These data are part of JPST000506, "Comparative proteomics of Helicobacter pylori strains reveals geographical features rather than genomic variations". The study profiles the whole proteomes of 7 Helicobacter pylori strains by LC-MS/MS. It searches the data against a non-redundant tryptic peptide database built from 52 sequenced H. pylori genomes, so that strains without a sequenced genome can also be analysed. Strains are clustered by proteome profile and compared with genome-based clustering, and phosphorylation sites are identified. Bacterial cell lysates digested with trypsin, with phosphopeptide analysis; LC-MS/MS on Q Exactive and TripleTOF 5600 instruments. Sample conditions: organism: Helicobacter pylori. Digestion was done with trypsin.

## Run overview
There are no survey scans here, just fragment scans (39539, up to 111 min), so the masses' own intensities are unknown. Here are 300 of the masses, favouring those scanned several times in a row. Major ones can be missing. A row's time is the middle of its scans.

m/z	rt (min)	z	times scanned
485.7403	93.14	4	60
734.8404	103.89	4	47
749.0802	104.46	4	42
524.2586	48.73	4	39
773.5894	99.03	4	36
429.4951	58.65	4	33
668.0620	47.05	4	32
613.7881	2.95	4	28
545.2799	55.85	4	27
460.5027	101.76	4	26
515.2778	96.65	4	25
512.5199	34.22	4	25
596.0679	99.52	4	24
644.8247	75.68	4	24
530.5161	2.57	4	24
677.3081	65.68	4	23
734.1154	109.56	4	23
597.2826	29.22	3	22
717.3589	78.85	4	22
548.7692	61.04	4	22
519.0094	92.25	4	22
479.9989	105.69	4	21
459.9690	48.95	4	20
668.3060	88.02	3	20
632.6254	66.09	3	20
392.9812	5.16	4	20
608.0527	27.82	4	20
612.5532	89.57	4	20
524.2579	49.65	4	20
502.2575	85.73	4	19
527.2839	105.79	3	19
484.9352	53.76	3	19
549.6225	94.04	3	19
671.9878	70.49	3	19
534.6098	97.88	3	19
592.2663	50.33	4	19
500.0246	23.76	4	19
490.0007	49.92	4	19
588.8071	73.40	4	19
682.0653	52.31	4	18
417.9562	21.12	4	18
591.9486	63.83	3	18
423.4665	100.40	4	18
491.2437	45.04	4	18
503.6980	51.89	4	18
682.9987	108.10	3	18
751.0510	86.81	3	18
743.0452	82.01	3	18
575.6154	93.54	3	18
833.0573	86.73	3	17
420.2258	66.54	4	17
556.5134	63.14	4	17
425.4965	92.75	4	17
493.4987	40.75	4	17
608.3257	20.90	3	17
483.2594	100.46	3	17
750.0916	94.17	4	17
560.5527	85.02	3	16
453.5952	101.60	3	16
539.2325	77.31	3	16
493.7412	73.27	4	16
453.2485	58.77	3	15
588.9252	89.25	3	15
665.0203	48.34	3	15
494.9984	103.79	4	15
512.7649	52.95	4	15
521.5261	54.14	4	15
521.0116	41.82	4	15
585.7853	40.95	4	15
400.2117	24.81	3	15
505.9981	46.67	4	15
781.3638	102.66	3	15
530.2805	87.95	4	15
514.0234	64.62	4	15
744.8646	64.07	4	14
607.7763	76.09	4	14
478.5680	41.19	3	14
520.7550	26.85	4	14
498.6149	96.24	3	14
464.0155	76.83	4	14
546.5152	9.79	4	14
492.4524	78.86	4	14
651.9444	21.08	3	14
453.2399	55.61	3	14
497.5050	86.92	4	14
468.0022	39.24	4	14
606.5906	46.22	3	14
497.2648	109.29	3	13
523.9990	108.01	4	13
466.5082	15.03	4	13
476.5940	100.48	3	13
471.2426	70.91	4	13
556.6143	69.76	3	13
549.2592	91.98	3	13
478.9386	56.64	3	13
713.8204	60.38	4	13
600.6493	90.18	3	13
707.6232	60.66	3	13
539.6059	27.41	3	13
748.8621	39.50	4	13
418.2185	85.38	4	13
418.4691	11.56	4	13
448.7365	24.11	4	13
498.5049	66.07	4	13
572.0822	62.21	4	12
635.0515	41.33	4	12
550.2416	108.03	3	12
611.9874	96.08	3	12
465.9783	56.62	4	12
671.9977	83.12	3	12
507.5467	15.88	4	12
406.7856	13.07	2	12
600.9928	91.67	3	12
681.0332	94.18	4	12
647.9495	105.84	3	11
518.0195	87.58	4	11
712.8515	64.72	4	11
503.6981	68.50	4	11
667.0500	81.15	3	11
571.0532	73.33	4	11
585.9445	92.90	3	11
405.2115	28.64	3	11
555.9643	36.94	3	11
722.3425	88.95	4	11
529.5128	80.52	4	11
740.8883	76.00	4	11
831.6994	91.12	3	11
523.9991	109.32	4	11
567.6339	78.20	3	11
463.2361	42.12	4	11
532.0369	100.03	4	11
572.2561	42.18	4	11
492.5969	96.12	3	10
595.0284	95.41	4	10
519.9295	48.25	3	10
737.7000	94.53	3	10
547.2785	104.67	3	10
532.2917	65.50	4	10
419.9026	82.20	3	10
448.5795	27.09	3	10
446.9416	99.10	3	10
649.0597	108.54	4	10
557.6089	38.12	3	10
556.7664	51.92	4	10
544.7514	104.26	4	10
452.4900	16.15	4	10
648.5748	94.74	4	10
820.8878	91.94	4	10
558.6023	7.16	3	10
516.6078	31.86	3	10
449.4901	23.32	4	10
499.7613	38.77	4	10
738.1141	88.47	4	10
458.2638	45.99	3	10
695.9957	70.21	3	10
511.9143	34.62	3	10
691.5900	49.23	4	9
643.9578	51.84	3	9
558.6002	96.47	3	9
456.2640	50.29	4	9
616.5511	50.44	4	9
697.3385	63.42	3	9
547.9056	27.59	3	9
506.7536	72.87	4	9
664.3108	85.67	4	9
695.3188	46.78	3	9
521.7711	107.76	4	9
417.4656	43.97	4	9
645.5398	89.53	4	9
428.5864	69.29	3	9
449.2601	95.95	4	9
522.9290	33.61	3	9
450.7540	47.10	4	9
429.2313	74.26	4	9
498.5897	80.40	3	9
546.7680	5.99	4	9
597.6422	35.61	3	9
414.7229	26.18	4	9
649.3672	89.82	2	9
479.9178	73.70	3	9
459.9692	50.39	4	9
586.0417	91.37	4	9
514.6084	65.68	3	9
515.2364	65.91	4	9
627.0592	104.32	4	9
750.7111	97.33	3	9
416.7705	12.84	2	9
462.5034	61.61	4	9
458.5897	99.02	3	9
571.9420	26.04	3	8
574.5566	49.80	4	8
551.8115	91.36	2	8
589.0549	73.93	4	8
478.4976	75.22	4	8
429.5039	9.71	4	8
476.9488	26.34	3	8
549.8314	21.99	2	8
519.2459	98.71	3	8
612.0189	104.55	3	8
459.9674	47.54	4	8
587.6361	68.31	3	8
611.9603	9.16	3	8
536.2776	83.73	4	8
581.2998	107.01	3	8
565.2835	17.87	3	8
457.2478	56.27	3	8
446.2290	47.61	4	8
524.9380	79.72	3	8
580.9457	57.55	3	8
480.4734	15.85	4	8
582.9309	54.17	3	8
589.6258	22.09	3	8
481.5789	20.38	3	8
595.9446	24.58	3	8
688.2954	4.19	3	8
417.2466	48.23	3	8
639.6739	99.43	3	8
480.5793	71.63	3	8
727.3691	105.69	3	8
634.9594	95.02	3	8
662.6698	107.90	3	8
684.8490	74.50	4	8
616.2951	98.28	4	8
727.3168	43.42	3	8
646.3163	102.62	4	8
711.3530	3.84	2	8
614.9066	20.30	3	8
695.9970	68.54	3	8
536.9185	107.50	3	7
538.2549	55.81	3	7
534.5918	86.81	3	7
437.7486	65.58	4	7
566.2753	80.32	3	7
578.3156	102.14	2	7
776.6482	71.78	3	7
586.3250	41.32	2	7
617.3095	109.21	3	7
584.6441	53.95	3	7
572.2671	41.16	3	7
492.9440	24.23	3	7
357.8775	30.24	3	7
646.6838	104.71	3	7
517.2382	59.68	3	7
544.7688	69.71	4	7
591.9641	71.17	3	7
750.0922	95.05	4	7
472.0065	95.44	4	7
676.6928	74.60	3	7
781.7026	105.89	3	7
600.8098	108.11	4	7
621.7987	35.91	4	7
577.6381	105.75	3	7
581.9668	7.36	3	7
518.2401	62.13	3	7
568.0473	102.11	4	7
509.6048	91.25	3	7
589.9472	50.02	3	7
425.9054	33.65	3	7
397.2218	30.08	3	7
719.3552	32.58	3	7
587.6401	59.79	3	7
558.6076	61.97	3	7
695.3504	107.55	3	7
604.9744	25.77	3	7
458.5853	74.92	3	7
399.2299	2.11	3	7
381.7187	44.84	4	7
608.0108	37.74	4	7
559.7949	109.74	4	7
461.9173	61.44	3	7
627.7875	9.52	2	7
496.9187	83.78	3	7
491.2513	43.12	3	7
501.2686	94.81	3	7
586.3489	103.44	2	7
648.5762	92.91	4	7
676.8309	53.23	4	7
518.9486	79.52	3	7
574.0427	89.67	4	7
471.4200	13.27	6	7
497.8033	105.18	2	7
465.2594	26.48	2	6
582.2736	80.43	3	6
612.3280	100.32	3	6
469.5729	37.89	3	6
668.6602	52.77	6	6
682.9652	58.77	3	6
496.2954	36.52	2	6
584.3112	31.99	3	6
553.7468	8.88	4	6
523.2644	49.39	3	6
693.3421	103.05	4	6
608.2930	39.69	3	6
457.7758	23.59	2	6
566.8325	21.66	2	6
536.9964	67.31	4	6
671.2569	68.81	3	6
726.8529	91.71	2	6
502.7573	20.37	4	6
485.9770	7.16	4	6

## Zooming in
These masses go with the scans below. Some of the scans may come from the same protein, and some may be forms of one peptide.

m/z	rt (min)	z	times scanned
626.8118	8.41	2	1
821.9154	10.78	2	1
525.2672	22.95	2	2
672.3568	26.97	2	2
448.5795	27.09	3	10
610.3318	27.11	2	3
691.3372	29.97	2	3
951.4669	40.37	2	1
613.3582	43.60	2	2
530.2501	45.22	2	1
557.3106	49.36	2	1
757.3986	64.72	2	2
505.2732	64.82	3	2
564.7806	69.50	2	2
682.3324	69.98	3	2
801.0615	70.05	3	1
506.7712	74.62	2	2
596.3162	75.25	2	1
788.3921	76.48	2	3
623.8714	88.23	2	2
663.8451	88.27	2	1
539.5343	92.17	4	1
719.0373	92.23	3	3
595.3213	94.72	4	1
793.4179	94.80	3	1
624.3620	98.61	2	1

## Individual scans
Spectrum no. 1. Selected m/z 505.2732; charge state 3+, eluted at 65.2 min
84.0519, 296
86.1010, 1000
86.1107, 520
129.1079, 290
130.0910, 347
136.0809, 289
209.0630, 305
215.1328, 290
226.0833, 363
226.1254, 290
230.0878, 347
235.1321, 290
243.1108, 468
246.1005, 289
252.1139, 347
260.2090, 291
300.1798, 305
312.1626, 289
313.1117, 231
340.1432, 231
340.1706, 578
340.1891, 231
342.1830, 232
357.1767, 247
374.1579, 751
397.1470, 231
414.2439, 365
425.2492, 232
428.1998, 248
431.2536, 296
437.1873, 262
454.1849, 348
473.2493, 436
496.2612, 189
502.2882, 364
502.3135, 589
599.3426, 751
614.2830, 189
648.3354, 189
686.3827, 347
Fragment annotation: y1-17 = 130.09 | int AGN = 243.11 | b2 = 246.10 | y6^2 = 300.18 | int NQV = 342.18 | int QVE = 357.18 | b3 = 374.16 | y4-17 = 414.24 | y4 = 431.25 | y5 = 502.29 | y6 = 599.34 | y7 = 686.38
Suggested sequence: MNQVELLSPAGNLK
Estimated confidence: 90%
Runners-up: none
Source protein: tRNA hydroxylation protein P (trhP, P56113)

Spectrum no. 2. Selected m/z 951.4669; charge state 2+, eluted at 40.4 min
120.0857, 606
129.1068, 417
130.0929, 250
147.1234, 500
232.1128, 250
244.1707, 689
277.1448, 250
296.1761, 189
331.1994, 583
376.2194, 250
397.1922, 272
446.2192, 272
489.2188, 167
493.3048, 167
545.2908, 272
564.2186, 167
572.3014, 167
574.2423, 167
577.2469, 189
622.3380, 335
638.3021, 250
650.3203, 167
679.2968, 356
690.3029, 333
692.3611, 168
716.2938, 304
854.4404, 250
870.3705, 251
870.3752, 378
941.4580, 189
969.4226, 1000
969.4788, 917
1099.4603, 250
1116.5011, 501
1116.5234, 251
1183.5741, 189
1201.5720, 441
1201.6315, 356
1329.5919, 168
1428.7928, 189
Fragment annotation: y2 = 244.17 | y3 = 331.20 | b3-17 = 376.22 | y4 = 446.22 | y5 = 545.29 | a5 = 622.34 | b5 = 650.32 | b7 = 854.44 | a8 = 941.46 | b8 = 969.48 | b9-17 = 1099.46 | b9 = 1116.52
Suggested sequence: VHRQEGFDFIQVDSPK
Estimated confidence: 99%
Runners-up: none
Source protein: a variant or close relative of Glycine--tRNA ligase beta subunit (glyS, A0ABD7CDC8)

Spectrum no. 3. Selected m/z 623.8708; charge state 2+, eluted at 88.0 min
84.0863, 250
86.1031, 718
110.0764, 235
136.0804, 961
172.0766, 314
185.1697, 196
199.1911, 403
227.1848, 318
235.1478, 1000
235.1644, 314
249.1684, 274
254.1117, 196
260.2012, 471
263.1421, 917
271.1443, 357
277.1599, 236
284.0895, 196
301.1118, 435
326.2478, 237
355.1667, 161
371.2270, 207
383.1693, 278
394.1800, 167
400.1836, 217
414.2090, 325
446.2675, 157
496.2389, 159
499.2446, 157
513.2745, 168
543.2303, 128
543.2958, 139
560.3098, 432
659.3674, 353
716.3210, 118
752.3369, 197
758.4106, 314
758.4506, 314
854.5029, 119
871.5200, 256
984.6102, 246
Fragment annotation: a2 = 235.15 | y2 = 260.20 | b2 = 263.14 | int VNG = 271.14 | int LIV = 326.25 | y3-18 = 371.23 | int VNGE = 400.18 | int NGEI = 414.21 | y4 = 446.27 | y5-17 = 543.30 | y5 = 560.31 | y6 = 659.37 | y7 = 758.45 | y8-17 = 854.50 | y8 = 871.52 | y9 = 984.61
Suggested sequence: VYLIVVNGEIK
Estimated confidence: 99%
Runners-up: none
Source protein: GIY-YIG nuclease family protein (F7218_07745, A0A1Q2S726)

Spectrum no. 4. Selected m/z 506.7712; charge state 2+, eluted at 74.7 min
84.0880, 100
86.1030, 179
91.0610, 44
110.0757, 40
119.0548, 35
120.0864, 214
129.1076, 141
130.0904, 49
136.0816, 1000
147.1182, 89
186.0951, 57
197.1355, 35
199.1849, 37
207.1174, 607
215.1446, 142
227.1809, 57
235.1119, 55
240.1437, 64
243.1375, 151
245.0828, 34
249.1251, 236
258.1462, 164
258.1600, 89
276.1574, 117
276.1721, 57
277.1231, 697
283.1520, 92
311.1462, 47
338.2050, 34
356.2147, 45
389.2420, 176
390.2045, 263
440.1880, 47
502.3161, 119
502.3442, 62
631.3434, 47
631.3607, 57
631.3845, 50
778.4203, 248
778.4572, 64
Fragment annotation: y1-17 = 130.09 | y1 = 147.12 | a2 = 207.12 | b2 = 235.11 | y2-18 = 258.15 | y2 = 276.16 | int EIL-18 = 338.21 | int EIL = 356.21 | y3 = 389.24 | int FEI = 390.20 | int YFE = 440.19 | y4 = 502.32 | y5 = 631.36 | y6 = 778.42
Suggested sequence: AYFEILEK
Estimated confidence: 95%
Runners-up: none
Source protein: a variant or close relative of Glycine--tRNA ligase beta subunit (glyS, A0ABD7CDC8)

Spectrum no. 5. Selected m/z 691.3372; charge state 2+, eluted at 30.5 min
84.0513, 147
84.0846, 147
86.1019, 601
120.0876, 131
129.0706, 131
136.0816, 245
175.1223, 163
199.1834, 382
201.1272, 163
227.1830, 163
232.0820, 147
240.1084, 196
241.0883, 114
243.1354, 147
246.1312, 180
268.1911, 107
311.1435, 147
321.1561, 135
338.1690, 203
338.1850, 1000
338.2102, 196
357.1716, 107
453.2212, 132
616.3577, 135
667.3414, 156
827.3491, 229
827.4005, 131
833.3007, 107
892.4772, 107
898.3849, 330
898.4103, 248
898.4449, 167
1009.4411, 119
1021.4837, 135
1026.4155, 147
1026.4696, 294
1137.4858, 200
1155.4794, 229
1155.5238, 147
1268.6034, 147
Fragment annotation: y1 = 175.12 | a2 = 199.18 | b2 = 227.18 | int LE = 243.14 | y2-17 = 321.16 | y2 = 338.19 | b3-18 = 338.21 | y3 = 453.22 | y5 = 667.34 | y6 = 827.35 | y7 = 898.41 | y8-17 = 1009.44 | y8 = 1026.47 | y9-18 = 1137.49 | y9 = 1155.52 | y10 = 1268.60
Suggested sequence: LLEQAC(+57.02)LTDYR
Estimated confidence: 99%
Runners-up: none
Source protein: GIY-YIG nuclease family protein (F7218_07745, A0A1Q2S726)

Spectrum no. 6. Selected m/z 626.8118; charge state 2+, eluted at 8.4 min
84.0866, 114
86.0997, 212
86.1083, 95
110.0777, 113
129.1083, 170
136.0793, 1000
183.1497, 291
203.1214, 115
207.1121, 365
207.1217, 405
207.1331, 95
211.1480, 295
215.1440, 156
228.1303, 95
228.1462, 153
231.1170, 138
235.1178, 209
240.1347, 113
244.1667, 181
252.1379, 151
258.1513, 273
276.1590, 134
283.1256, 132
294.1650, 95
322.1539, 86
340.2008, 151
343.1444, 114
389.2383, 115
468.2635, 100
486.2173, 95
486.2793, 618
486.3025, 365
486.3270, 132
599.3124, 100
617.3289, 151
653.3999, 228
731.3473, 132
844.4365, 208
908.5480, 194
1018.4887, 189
Fragment annotation: a1 = 136.08 | a2 = 207.11 | y2-18 = 258.15 | y2 = 276.16 | int NMP = 343.14 | y3 = 389.24 | y4-18 = 468.26 | y4 = 486.30 | y5-18 = 599.31 | y5 = 617.33 | y6 = 731.35 | y7 = 844.44 | y9 = 1018.49
Suggested sequence: YASSLNMPLEK
Estimated confidence: 99%
Runners-up: none
Source protein: Glycine--tRNA ligase beta subunit (glyS, A0ABD7CDC8)

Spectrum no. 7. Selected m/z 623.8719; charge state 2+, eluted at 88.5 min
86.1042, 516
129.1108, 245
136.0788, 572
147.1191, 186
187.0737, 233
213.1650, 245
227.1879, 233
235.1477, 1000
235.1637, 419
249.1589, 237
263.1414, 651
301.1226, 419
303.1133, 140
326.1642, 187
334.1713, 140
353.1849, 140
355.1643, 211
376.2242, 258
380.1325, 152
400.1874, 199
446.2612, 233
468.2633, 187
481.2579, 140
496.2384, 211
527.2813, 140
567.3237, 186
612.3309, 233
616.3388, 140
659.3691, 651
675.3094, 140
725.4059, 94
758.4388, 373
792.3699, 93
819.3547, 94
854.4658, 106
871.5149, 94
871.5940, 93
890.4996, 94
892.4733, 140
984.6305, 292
The same precursor as scan 3. Shared peaks include scan 3's b2, y4, y6, y7, y8 and y9.
Fragment annotation: a2 = 235.15 | b2 = 263.14 | b3 = 376.22 | int VNGE = 400.19 | y4 = 446.26 | y6 = 659.37 | y7 = 758.44 | y8 = 871.51 | y9 = 984.63
Suggested sequence: VYLIVVNGEIK
Estimated confidence: 99%
Runners-up: none
Source protein: GIY-YIG nuclease family protein (F7218_07745, A0A1Q2S726)

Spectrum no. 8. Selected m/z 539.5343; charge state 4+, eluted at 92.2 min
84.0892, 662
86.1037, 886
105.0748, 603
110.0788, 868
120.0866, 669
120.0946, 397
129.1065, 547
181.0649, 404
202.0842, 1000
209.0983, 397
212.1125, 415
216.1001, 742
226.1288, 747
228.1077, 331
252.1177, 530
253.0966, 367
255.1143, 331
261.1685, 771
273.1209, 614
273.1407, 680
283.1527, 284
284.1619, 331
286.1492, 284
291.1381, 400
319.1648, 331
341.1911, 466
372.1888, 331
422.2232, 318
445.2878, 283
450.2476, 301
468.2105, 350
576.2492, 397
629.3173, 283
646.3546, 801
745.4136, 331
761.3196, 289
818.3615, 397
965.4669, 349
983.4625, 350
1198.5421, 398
Fragment annotation: b2 = 216.10 | y4 = 445.29 | y6-17 = 629.32 | y6 = 646.35 | y7 = 745.41 | b11 = 1198.54
Suggested sequence: SQESPTLHNGFIVVSNAINK
Estimated confidence: 90%
Runners-up: none
Source protein: a variant or close relative of Glycine--tRNA ligase beta subunit (glyS, A0ABD7CDC8)

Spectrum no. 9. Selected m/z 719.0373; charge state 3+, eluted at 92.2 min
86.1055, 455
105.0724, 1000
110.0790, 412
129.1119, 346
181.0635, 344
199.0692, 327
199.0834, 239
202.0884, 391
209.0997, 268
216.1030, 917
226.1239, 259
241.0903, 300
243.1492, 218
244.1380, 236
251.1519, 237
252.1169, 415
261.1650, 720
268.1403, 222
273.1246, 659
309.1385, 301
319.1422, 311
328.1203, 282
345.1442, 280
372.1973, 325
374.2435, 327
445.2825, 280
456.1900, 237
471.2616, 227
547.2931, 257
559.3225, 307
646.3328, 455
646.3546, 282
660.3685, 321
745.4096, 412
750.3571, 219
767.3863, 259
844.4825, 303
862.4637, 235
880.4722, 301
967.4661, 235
The same neutral mass as scan 8, in a different charge state and at about the same time. Shared peaks include that scan's b2, y4, y6 and y7.
Fragment annotation: b2-17 = 199.07 | b2 = 216.10 | y2-18 = 243.15 | y2-17 = 244.14 | y2 = 261.17 | int SNA = 273.12 | int HNG = 309.14 | int NGF = 319.14 | b3-17 = 328.12 | b3 = 345.14 | y3 = 374.24 | y4 = 445.28 | y5 = 559.32 | y6 = 646.35 | y7 = 745.41 | y8 = 844.48 | y16^2 = 862.46
Suggested sequence: SQESPTLHNGFIVVSNAINK
Estimated confidence: 99%
Runners-up: none
Source protein: a variant or close relative of Glycine--tRNA ligase beta subunit (glyS, A0ABD7CDC8)

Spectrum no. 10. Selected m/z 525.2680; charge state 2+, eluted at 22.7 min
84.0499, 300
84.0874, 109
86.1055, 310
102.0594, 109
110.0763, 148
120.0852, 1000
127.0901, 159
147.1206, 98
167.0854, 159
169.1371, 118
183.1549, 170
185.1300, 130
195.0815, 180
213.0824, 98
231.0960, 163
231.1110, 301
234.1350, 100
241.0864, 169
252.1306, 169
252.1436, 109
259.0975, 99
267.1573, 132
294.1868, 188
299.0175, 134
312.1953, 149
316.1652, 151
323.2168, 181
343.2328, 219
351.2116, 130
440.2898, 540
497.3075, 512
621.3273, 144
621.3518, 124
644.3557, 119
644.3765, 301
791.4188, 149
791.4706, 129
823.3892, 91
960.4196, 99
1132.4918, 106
Fragment annotation: a2 = 231.10 | b2-18 = 241.09 | int GPP = 252.13 | b2 = 259.10 | int PPV = 294.19 | y3 = 343.23 | y4 = 440.29 | y5 = 497.31 | y6 = 644.38 | y7 = 791.47
Suggested sequence: EEFFGPPVK
Estimated confidence: 99%
Runners-up: none
Source protein: Glycine--tRNA ligase beta subunit (glyS, A0ABD7CDC8)

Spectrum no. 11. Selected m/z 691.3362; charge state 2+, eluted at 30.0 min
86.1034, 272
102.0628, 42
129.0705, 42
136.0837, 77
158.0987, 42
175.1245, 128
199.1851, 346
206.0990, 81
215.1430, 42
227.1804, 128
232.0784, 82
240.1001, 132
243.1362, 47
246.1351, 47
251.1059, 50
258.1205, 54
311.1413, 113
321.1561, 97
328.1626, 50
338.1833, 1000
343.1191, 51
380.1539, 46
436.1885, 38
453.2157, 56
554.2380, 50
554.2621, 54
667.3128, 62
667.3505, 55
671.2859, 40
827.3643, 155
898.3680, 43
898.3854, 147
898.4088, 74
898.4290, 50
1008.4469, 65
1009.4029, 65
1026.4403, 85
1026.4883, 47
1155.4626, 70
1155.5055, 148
The same precursor as scan 5. Recurring here: that scan's y1, y2, y3, y5, y6, y7, y8 and y9.
Fragment annotation: y1-17 = 158.10 | y1 = 175.12 | a2 = 199.19 | int LT = 215.14 | b2 = 227.18 | int AC(+57.02) = 232.08 | int LE = 243.14 | y2-17 = 321.16 | y2 = 338.18 | int TDY = 380.15 | y3-17 = 436.19 | y3 = 453.22 | y4 = 554.26 | y5 = 667.35 | y6 = 827.36 | y7 = 898.41 | y8-18 = 1008.45 | y8-17 = 1009.40 | y8 = 1026.49 | y9 = 1155.51
Suggested sequence: LLEQAC(+57.02)LTDYR
Estimated confidence: 99%
Runners-up: none
Source protein: GIY-YIG nuclease family protein (F7218_07745, A0A1Q2S726)

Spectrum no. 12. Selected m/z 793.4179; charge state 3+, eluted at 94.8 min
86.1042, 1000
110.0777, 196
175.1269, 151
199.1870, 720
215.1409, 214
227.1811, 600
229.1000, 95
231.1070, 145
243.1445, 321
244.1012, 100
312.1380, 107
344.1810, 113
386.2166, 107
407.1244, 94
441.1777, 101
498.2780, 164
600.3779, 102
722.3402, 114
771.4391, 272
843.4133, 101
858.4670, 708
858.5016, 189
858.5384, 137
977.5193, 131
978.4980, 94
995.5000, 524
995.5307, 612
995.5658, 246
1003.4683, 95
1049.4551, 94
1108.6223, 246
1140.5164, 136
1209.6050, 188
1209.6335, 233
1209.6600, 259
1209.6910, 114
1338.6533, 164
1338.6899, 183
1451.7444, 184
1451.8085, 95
Fragment annotation: a2 = 199.19 | int TI = 215.14 | b2 = 227.18 | int TEL = 344.18 | y7^2 = 386.22 | y9^2 = 498.28 | y5 = 600.38 | y7 = 771.44 | y8 = 858.47 | y9-18 = 977.52 | y9-17 = 978.50 | y9 = 995.53 | y10 = 1108.62 | y11 = 1209.66 | y12 = 1338.69 | y13 = 1451.81
Suggested sequence: ILLENNTELETIHSGNVNLVR
Estimated confidence: 90%
Runners-up: none
Source protein: tRNA hydroxylation protein P (trhP, P56113)

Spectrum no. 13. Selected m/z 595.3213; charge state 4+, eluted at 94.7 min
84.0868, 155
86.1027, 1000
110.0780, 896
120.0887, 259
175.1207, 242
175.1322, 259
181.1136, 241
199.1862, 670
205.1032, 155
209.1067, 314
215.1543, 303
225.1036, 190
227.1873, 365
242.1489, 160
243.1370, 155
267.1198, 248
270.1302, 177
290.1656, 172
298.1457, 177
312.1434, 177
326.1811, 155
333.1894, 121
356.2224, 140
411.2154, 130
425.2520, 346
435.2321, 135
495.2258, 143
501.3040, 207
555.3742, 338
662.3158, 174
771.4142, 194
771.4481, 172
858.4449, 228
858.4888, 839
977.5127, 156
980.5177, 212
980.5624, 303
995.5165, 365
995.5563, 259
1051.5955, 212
Fragment annotation: y1 = 175.12 | a2 = 199.19 | int LLE = 356.22 | y4 = 501.30 | y7 = 771.45 | y8 = 858.49 | y9-18 = 977.51 | y9 = 995.56
Suggested sequence: ILLENNTELETIHSGNVNLVR
Estimated confidence: 90%
Runners-up: none
Source protein: tRNA hydroxylation protein P (trhP, P56113)

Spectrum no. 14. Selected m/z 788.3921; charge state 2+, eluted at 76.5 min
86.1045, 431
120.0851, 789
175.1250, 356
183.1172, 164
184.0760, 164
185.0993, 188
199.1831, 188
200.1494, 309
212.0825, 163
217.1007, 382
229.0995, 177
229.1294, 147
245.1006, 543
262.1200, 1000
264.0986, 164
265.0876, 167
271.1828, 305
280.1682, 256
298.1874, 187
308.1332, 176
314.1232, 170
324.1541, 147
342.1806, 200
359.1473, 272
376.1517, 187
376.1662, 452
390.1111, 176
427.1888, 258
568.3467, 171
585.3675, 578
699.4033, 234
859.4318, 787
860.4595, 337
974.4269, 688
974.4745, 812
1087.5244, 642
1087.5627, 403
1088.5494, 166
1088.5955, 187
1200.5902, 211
Fragment annotation: a1 = 120.09 | y1 = 175.13 | b2-17 = 245.10 | b2 = 262.12 | y2-17 = 271.18 | int NNL = 342.18 | b3-17 = 359.15 | b3 = 376.17 | int DC(+57.02)N = 390.11 | y5-17 = 568.35 | y5 = 585.37 | y6 = 699.40 | y7 = 859.43 | b8-17 = 974.43 | y8 = 974.47 | y9 = 1087.56 | y9 M+1 = 1088.55
Suggested sequence: FNNLIDC(+57.02)NPSIIR
Estimated confidence: 99%
Runners-up: none
Source protein: Glycine--tRNA ligase beta subunit (glyS, A0ABD7CDC8)

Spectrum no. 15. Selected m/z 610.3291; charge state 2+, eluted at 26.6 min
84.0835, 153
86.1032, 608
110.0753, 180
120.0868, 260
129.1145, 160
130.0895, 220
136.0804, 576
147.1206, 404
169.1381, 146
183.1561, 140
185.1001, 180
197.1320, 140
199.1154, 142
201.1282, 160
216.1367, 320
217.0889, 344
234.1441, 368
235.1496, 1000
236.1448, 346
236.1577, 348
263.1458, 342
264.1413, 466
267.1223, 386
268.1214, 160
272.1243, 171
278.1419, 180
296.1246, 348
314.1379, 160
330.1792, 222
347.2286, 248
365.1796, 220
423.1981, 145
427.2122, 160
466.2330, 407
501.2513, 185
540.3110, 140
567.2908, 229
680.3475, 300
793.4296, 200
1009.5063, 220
Fragment annotation: y1-17 = 130.09 | a2 = 183.16 | y2 = 278.14 | y3 = 365.18 | b4 = 427.21 | y4 = 466.23 | b5 = 540.31 | y5 = 567.29 | y6 = 680.35 | y7 = 793.43 | y9 = 1009.51
Suggested sequence: LPSEIITTSMK
Estimated confidence: 99%
Runners-up: none
Source protein: Glycine--tRNA ligase beta subunit (glyS, A0ABD7CDC8)

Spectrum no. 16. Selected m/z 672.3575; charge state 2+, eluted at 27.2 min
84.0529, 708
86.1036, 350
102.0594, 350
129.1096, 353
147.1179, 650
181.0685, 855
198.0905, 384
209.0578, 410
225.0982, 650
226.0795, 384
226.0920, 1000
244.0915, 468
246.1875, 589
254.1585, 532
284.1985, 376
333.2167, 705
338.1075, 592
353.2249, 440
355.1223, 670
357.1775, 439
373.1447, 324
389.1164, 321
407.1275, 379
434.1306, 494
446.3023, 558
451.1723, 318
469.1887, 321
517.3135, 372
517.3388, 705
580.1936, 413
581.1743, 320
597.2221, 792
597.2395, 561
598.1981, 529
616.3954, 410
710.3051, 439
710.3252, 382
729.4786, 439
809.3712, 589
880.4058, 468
Fragment annotation: y1 = 147.12 | b2-18 = 225.10 | b2-17 = 226.08 | int NE = 244.09 | y2 = 246.19 | int LVA = 284.20 | y3 = 333.22 | b3-17 = 355.12 | int NEL = 357.18 | int ENE = 373.14 | y4 = 446.30 | b4-17 = 469.19 | y5 = 517.34 | b5-18 = 597.22 | b5-17 = 598.20 | y6 = 616.40 | b6-18 = 710.31 | y7 = 729.48 | b7-18 = 809.37 | b8-18 = 880.41
Suggested sequence: QNENELVALSVK
Estimated confidence: 99%
Runners-up: none
Source protein: Glycine--tRNA ligase beta subunit (glyS, A0ABD7CDC8)

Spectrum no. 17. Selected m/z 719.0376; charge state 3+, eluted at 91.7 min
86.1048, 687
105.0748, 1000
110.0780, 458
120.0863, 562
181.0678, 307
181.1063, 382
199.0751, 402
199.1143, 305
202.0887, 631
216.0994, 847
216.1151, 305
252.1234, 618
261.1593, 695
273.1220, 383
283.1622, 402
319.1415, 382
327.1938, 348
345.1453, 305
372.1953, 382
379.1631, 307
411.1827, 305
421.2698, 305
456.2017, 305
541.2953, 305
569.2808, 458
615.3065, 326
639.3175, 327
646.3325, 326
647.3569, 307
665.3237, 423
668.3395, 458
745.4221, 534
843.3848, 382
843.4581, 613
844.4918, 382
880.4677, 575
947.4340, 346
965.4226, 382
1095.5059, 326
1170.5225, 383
Same precursor as scan 9. Recurring here: scan 9's b2, b3, y2, y7 and y8.
Fragment annotation: b2-17 = 199.08 | b2 = 216.10 | y2 = 261.16 | b3 = 345.15 | y6 = 646.33 | y18^3 = 647.36 | y7 = 745.42 | y8 = 844.49
Suggested sequence: SQESPTLHNGFIVVSNAINK
Estimated confidence: 90%
Runners-up: none
Source protein: a variant or close relative of Glycine--tRNA ligase beta subunit (glyS, A0ABD7CDC8)

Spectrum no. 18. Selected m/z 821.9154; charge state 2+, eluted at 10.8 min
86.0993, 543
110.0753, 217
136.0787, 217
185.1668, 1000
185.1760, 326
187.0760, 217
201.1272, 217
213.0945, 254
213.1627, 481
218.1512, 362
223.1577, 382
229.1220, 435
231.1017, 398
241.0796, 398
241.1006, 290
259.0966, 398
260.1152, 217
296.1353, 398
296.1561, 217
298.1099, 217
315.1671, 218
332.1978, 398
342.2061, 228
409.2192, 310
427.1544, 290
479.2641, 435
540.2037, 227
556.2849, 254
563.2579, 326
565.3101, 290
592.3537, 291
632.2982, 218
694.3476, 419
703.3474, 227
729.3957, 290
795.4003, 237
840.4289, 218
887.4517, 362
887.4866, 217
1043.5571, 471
Fragment annotation: Imm-L/I = 86.10 | Imm-H = 110.08 | a2 = 185.17 | int EG = 187.08 | y2-17 = 201.13 | b2 = 213.16 | y2 = 218.15 | int VE = 229.12 | int EE-28 = 231.10 | int EE = 259.10 | int GTH = 296.14 | y3-17 = 315.17 | y3 = 332.20 | b3 = 342.21 | int GTHI = 409.22 | y4 = 479.26 | y5 = 592.35 | y6 = 729.40 | b8-18 = 795.40 | y8 = 887.49 | y10 = 1043.56
Suggested sequence: LVEEEGVGTHIFNAK
Estimated confidence: 99%
Runners-up: none
Source protein: tRNA hydroxylation protein P (trhP, P56113)

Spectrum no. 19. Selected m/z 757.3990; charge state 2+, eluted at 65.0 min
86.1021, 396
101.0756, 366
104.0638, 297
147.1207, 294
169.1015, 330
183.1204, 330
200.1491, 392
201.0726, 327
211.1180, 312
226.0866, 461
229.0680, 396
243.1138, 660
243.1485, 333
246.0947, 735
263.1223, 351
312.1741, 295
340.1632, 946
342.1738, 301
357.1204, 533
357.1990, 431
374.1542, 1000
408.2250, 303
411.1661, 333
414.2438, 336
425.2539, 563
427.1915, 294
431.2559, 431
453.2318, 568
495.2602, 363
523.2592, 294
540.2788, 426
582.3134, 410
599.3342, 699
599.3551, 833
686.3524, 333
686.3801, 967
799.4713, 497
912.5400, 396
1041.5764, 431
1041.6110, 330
The same neutral mass as scan 1, in a different charge state and at about the same time. The peaks in common include scan 1's b2, b3, y4, y6 and y7.
Fragment annotation: b2-17 = 229.07 | int AGN = 243.11 | b2 = 246.09 | int PAGN = 340.16 | int NQV = 342.17 | b3-17 = 357.12 | y3-17 = 357.20 | b3 = 374.15 | y4-17 = 414.24 | y4 = 431.26 | y6-17 = 582.31 | y6 = 599.36 | y7 = 686.38 | y8 = 799.47 | y9 = 912.54 | y10 = 1041.61
Suggested sequence: MNQVELLSPAGNLK
Estimated confidence: 99%
Runners-up: none
Source protein: tRNA hydroxylation protein P (trhP, P56113)

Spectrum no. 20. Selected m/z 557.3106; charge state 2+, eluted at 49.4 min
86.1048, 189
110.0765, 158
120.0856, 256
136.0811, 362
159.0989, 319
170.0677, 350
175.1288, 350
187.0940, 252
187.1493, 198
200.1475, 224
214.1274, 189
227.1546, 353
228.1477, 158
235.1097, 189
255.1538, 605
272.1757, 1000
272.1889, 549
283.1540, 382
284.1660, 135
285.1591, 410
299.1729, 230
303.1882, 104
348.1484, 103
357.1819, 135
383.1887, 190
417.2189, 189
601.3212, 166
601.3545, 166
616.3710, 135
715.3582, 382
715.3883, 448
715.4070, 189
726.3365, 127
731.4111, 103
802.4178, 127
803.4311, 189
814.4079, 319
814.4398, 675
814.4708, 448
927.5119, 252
Fragment annotation: a2 = 272.18 | int VNA = 285.16 | int NAL = 299.17 | y2 = 303.19 | y3 = 417.22 | y5 = 601.35 | y6 = 715.39 | y7 = 814.44 | y8 = 927.51
Suggested sequence: WIVNALNQR
Estimated confidence: 99%
Runners-up: none
Source protein: Dipeptide ABC transporter permease DppB (dppB, A0A1Q2TS62)

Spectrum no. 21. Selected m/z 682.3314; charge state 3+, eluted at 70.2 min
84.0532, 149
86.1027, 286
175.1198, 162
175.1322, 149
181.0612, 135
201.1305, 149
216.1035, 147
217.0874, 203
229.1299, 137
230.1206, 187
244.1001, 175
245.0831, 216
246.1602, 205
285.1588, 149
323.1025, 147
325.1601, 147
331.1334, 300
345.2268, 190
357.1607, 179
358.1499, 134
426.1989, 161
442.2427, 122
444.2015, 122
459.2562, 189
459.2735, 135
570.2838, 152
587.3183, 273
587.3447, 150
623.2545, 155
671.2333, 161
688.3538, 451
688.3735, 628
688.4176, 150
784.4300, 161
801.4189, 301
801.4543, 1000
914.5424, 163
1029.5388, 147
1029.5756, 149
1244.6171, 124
Fragment annotation: y1 = 175.12 | int QS = 216.10 | a2 = 217.09 | y2-17 = 229.13 | b2 = 245.08 | y2 = 246.16 | int NVA = 285.16 | a3 = 331.13 | y3 = 345.23 | y4-17 = 442.24 | y4 = 459.27 | y5-17 = 570.28 | y5 = 587.32 | b6-17 = 671.23 | y6 = 688.37 | y7-17 = 784.43 | y7 = 801.45 | y8 = 914.54 | y9 = 1029.58 | y11 = 1244.62
Suggested sequence: DENNQSLSQN(+0.98)ILTQNVAR
Estimated confidence: 50%
Runners-up: DENN(+0.98)QSLSQNILTQNVAR (15%); DEN(+0.98)NQSLSQNILTQNVAR (15%); DENNQ(+0.98)SLSQNILTQNVAR (5%)
The site of the modification is ambiguous.
Source protein: GIY-YIG nuclease family protein (F7218_07745, A0A1Q2S726)

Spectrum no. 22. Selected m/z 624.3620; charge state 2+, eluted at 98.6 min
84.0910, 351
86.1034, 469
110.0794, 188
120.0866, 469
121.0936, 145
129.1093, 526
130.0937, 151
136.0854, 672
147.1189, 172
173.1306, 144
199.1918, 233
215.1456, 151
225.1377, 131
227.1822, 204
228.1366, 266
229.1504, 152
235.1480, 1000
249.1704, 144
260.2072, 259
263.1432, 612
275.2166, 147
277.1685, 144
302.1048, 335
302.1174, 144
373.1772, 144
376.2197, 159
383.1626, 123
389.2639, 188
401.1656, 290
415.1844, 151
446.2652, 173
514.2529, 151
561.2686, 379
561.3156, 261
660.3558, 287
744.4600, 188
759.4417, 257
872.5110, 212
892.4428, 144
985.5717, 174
Fragment annotation: a2 = 235.15 | y2 = 260.21 | b2 = 263.14 | b3 = 376.22 | int VDGE = 401.17 | int DGEI = 415.18 | y4 = 446.27 | y5 = 561.27 | y6 = 660.36 | y7 = 759.44 | y8 = 872.51 | y9 = 985.57
Suggested sequence: VYLIVVDGEIK
Estimated confidence: 99%
Runners-up: none
Source protein: GIY-YIG nuclease family protein (F7218_07745, A0A1Q2S726) (or a close relative)

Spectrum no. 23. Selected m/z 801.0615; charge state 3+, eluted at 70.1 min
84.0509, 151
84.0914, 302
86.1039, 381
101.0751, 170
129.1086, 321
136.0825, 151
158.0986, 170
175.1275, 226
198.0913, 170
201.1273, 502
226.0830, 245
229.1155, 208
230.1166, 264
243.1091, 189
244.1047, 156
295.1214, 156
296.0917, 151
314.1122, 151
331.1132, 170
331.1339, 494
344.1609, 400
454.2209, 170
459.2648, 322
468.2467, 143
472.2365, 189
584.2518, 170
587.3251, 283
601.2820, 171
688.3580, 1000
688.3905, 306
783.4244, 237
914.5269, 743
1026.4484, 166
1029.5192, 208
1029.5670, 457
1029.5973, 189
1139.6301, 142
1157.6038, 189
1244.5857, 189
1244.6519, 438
Fragment annotation: a2 = 201.13 | b2 = 229.12 | int TQ = 230.12 | int NQ = 243.11 | b4-18 = 454.22 | y4 = 459.26 | b4 = 472.24 | b5-17 = 584.25 | y5 = 587.33 | b5 = 601.28 | y6 = 688.36 | y7-18 = 783.42 | y8 = 914.53 | b9-18 = 1026.45 | y9 = 1029.57 | y10-18 = 1139.63 | y10 = 1157.60 | b11 = 1244.59 | y11 = 1244.65
Suggested sequence: DLKDENNQSLSQN(+0.98)ILTQNVAR
Estimated confidence: 98%
Runners-up: none
Source protein: GIY-YIG nuclease family protein (F7218_07745, A0A1Q2S726)

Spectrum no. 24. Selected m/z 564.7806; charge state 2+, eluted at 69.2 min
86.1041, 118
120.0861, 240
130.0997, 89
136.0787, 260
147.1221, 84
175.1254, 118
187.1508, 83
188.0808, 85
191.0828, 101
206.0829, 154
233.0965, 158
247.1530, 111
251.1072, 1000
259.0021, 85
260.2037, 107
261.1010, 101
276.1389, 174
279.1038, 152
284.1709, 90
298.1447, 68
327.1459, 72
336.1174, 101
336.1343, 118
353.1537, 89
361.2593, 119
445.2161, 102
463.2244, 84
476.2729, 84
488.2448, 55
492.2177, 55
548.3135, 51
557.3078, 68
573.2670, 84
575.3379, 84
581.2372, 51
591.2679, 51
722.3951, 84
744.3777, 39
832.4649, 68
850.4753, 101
Fragment annotation: a2 = 251.11 | y2 = 260.20 | int GAF = 276.14 | b2 = 279.10 | b3 = 336.12 | int FVDT = 463.22 | y4 = 476.27 | y5-18 = 557.31 | y5 = 575.34 | y6 = 722.40 | y8-18 = 832.46 | y8 = 850.48
Suggested sequence: DYGAFVDTIK
Estimated confidence: 99%
Runners-up: none
Source protein: Dipeptide ABC transporter permease DppB (dppB, A0A1Q2TS62)

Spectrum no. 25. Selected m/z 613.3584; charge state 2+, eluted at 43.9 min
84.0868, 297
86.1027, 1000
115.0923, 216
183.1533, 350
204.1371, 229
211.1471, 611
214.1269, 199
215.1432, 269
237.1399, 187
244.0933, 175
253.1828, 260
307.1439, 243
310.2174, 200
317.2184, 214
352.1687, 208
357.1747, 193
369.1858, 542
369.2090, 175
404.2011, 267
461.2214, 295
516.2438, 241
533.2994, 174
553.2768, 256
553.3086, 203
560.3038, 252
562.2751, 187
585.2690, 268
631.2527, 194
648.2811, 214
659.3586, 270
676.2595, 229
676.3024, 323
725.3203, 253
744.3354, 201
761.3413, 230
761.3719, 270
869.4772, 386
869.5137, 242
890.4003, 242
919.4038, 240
Fragment annotation: y2 = 204.14 | y3 = 317.22 | y5 = 560.30 | y6 = 659.36 | y8 = 869.51
Suggested sequence: AAITPIVNEIGK
Estimated confidence: 90%
Runners-up: none
Source protein: tRNA hydroxylation protein P (trhP, P56113)

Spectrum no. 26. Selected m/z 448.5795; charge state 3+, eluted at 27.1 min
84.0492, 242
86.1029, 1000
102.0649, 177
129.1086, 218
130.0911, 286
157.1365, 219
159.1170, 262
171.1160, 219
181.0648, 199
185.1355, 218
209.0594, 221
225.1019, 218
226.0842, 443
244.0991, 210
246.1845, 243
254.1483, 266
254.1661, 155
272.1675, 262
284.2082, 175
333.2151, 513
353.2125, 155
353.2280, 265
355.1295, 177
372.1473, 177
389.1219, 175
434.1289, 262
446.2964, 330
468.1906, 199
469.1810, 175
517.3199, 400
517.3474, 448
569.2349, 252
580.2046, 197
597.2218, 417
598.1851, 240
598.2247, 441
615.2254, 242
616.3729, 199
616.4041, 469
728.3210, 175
The same neutral mass as scan 16, at another charge and at about the same time. Shared peaks include scan 16's y2, y3, y4, y5 and y6.
Fragment annotation: y1-17 = 130.09 | int VA = 171.12 | b2-18 = 225.10 | b2-17 = 226.08 | y2 = 246.18 | y3 = 333.22 | b3-17 = 355.13 | b3 = 372.15 | y4 = 446.30 | b4-18 = 468.19 | b4-17 = 469.18 | y5 = 517.35 | b5-18 = 597.22 | b5-17 = 598.22 | b5 = 615.23 | y6 = 616.40 | b6 = 728.32
Suggested sequence: QNENELVALSVK
Estimated confidence: 99%
Runners-up: none
Source protein: Glycine--tRNA ligase beta subunit (glyS, A0ABD7CDC8)

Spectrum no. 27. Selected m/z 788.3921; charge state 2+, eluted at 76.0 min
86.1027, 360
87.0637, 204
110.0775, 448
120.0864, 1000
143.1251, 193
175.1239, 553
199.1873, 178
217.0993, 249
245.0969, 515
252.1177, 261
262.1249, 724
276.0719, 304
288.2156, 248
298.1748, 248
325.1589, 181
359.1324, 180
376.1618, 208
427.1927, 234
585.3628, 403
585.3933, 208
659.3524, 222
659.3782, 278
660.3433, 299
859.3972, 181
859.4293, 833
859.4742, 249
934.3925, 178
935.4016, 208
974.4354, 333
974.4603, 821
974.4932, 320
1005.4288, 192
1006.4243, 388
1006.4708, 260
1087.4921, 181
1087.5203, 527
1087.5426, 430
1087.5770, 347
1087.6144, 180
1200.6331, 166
Same precursor as scan 14 and at about the same time. Shared peaks include scan 14's b2, b3, y1, y5, y7, y8 and y9.
Fragment annotation: y1 = 175.12 | b2-17 = 245.10 | b2 = 262.12 | int PSI = 298.17 | b3-17 = 359.13 | b3 = 376.16 | y5 = 585.36 | b7-18 = 859.40 | y7 = 859.43 | b8-17 = 974.44 | y8 = 974.46 | y9 = 1087.54 | y10 = 1200.63
Suggested sequence: FNNLIDC(+57.02)NPSIIR
Estimated confidence: 99%
Runners-up: none
Source protein: Glycine--tRNA ligase beta subunit (glyS, A0ABD7CDC8)

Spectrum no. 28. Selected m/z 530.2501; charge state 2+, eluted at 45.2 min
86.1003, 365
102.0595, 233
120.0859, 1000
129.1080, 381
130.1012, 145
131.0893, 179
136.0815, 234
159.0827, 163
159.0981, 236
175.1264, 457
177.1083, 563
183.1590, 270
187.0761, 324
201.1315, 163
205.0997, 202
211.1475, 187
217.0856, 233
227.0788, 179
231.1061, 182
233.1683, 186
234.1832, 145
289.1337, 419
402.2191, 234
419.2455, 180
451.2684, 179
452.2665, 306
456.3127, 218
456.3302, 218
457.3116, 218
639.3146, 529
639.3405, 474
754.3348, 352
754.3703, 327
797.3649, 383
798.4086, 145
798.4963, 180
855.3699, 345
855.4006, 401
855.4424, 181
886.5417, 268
Fragment annotation: y1 = 175.13 | a2 = 177.11 | b2 = 205.10 | y2-17 = 289.13 | y3-17 = 402.22 | y3 = 419.25 | y5 = 639.34 | b7 = 754.33 | y6 = 754.37 | y7 = 855.40
Suggested sequence: GFTDGYLMR
Estimated confidence: 99%
Runners-up: none
Source protein: tRNA hydroxylation protein P (trhP, P56113)

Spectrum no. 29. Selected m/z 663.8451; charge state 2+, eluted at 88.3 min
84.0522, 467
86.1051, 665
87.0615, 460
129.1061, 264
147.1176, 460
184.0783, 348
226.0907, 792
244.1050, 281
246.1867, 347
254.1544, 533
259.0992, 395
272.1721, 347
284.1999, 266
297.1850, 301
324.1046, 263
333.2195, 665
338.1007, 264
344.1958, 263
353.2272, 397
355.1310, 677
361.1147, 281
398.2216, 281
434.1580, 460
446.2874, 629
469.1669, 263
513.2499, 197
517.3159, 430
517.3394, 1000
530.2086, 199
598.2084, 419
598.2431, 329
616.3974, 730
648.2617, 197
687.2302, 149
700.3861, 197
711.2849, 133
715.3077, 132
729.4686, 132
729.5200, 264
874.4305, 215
Relative to scan 16, this peptide measures about 17.02 Da lighter. The peaks in common include that scan's y1, y2, y3, y5, y6 and y7.
Fragment annotation: y1-18 = 129.11 | y1 = 147.12 | b2 = 226.09 | y2 = 246.19 | int LVA = 284.20 | y3 = 333.22 | b3-17 = 338.10 | b3 = 355.13 | y4 = 446.29 | b4 = 469.17 | y5 = 517.34 | b5 = 598.21 | y6 = 616.40 | b6 = 711.28 | y7 = 729.47
Suggested sequence: (-17.03)-QNENELVALSVK
Estimated confidence: 99%
Runners-up: none
Source protein: Glycine--tRNA ligase beta subunit (glyS, A0ABD7CDC8)

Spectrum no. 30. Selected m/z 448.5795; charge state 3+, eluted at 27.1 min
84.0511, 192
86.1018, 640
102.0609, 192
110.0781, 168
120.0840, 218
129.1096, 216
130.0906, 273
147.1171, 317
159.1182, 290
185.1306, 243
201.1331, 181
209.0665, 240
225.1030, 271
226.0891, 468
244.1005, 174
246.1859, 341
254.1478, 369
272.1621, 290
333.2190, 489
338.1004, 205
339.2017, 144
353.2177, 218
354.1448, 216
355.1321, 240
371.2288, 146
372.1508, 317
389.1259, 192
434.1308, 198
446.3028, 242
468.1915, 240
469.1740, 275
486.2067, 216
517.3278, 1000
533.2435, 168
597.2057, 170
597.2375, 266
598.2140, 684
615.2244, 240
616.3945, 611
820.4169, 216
The same precursor as scan 26 and at about the same time. Recurring here: scan 26's b3, b5, y2, y3, y4 and y6.
Fragment annotation: y1-17 = 130.09 | y1 = 147.12 | int AL = 185.13 | b2-18 = 225.10 | b2-17 = 226.09 | int NE = 244.10 | y2 = 246.19 | int ALS = 272.16 | y3 = 333.22 | b3-18 = 354.14 | b3-17 = 355.13 | int VALS = 371.23 | b3 = 372.15 | y4 = 446.30 | b4-18 = 468.19 | b4-17 = 469.17 | b4 = 486.21 | y5 = 517.33 | b5-18 = 597.24 | b5-17 = 598.21 | b5 = 615.22 | y6 = 616.39
Suggested sequence: QNENELVALSVK
Estimated confidence: 99%
Runners-up: none
Source protein: Glycine--tRNA ligase beta subunit (glyS, A0ABD7CDC8)

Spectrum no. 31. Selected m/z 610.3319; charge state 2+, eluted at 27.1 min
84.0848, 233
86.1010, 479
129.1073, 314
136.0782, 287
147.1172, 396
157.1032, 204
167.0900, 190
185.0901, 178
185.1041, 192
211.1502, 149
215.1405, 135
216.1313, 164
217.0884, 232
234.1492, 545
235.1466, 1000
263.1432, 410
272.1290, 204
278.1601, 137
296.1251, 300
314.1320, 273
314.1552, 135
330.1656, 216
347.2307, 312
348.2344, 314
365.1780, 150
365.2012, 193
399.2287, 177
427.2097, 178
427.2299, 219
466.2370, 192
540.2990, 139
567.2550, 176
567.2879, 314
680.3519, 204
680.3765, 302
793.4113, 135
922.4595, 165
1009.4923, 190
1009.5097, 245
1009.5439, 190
Same precursor as scan 15. The peaks in common include that scan's b4, b5, y3, y4, y5 and y9.
Fragment annotation: y1 = 147.12 | b2 = 211.15 | y2 = 278.16 | int PSE-18 = 296.13 | int PSE = 314.13 | int SEI = 330.17 | y3 = 365.18 | a4 = 399.23 | b4 = 427.21 | y4 = 466.24 | b5 = 540.30 | y5 = 567.29 | y6 = 680.38 | y8 = 922.46 | y9 = 1009.51
Suggested sequence: LPSEIITTSMK
Estimated confidence: 99%
Runners-up: none
Source protein: Glycine--tRNA ligase beta subunit (glyS, A0ABD7CDC8)

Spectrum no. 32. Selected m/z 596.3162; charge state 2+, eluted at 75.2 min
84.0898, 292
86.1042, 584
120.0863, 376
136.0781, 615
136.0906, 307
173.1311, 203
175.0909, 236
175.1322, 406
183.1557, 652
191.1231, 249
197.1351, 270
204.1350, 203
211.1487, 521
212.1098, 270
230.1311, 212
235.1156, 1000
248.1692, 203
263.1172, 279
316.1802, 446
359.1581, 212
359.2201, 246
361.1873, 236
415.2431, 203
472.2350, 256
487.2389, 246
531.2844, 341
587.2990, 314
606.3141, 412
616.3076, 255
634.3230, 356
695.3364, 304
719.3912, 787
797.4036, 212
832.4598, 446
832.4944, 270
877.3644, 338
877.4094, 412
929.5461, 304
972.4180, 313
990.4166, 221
Fragment annotation: a2 = 235.12 | y2 = 248.17 | b2 = 263.12 | int TQE = 359.16 | y4-18 = 487.24 | parent-18^2 = 587.30 | y5 = 606.31 | y6 = 719.39 | b7-18 = 797.40 | y7 = 832.49 | y8 = 929.55
Suggested sequence: DFPLLTQETK
Estimated confidence: 99%
Runners-up: none
Source protein: Glycine--tRNA ligase beta subunit (glyS, A0ABD7CDC8)

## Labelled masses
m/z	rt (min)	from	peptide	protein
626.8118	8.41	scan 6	YASSLNMPLEK	glyS
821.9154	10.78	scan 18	LVEEEGVGTHIFNAK	trhP
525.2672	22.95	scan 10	EEFFGPPVK	glyS
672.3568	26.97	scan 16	QNENELVALSVK	glyS
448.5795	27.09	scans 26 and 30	QNENELVALSVK	glyS
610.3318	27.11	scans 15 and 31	LPSEIITTSMK	glyS
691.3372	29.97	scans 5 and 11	LLEQAC(+57.02)LTDYR	GIY-YIG nuclease family protein (A0A1Q2S726)
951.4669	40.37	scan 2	VHRQEGFDFIQVDSPK	a variant or close relative of glyS
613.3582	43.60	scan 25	AAITPIVNEIGK	trhP
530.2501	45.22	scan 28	GFTDGYLMR	trhP
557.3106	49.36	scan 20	WIVNALNQR	dppB
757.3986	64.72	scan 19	MNQVELLSPAGNLK	trhP
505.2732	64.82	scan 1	MNQVELLSPAGNLK	trhP
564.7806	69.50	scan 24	DYGAFVDTIK	dppB
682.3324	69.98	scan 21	DENNQSLSQN(+0.98)ILTQNVAR (site uncertain)	GIY-YIG nuclease family protein (A0A1Q2S726)
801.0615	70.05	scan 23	DLKDENNQSLSQN(+0.98)ILTQNVAR	GIY-YIG nuclease family protein (A0A1Q2S726)
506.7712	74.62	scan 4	AYFEILEK	a variant or close relative of glyS
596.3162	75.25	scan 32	DFPLLTQETK	glyS
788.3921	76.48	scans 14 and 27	FNNLIDC(+57.02)NPSIIR	glyS
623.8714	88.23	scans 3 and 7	VYLIVVNGEIK	GIY-YIG nuclease family protein (A0A1Q2S726)
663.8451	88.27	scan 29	(-17.03)-QNENELVALSVK	glyS
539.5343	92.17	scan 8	SQESPTLHNGFIVVSNAINK	a variant or close relative of glyS
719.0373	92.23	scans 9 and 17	SQESPTLHNGFIVVSNAINK	a variant or close relative of glyS
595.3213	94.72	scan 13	ILLENNTELETIHSGNVNLVR	trhP
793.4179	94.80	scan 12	ILLENNTELETIHSGNVNLVR	trhP
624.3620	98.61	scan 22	VYLIVVDGEIK	GIY-YIG nuclease family protein (A0A1Q2S726) (or a close relative)

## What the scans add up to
- Scans 1, 12, 13, 18, 19, 25 and 28: 5 peptides of tRNA hydroxylation protein P (trhP, P56113). These scans cover residues 1-14, 217-231, 298-306, 359-370 and 385-405 of its 422 residues.
- Scans 2, 4, 6, 8, 9, 10, 14, 15, 16, 17, 26, 27, 29, 30, 31 and 32: 9 peptides of Glycine--tRNA ligase beta subunit (glyS, A0ABD7CDC8) or of its close relatives.
- Scans 3, 5, 7, 11, 21, 22 and 23: 5 peptides of GIY-YIG nuclease family protein (F7218_07745, A0A1Q2S726). These scans cover residues 31-62 and 142-152 of its 207 residues. 1 of the peptides could also come from a close relative.
- Scans 20 and 24: 2 peptides of Dipeptide ABC transporter permease DppB (dppB, A0A1Q2TS62). These scans cover residues 190-199 and 289-297 of its 334 residues.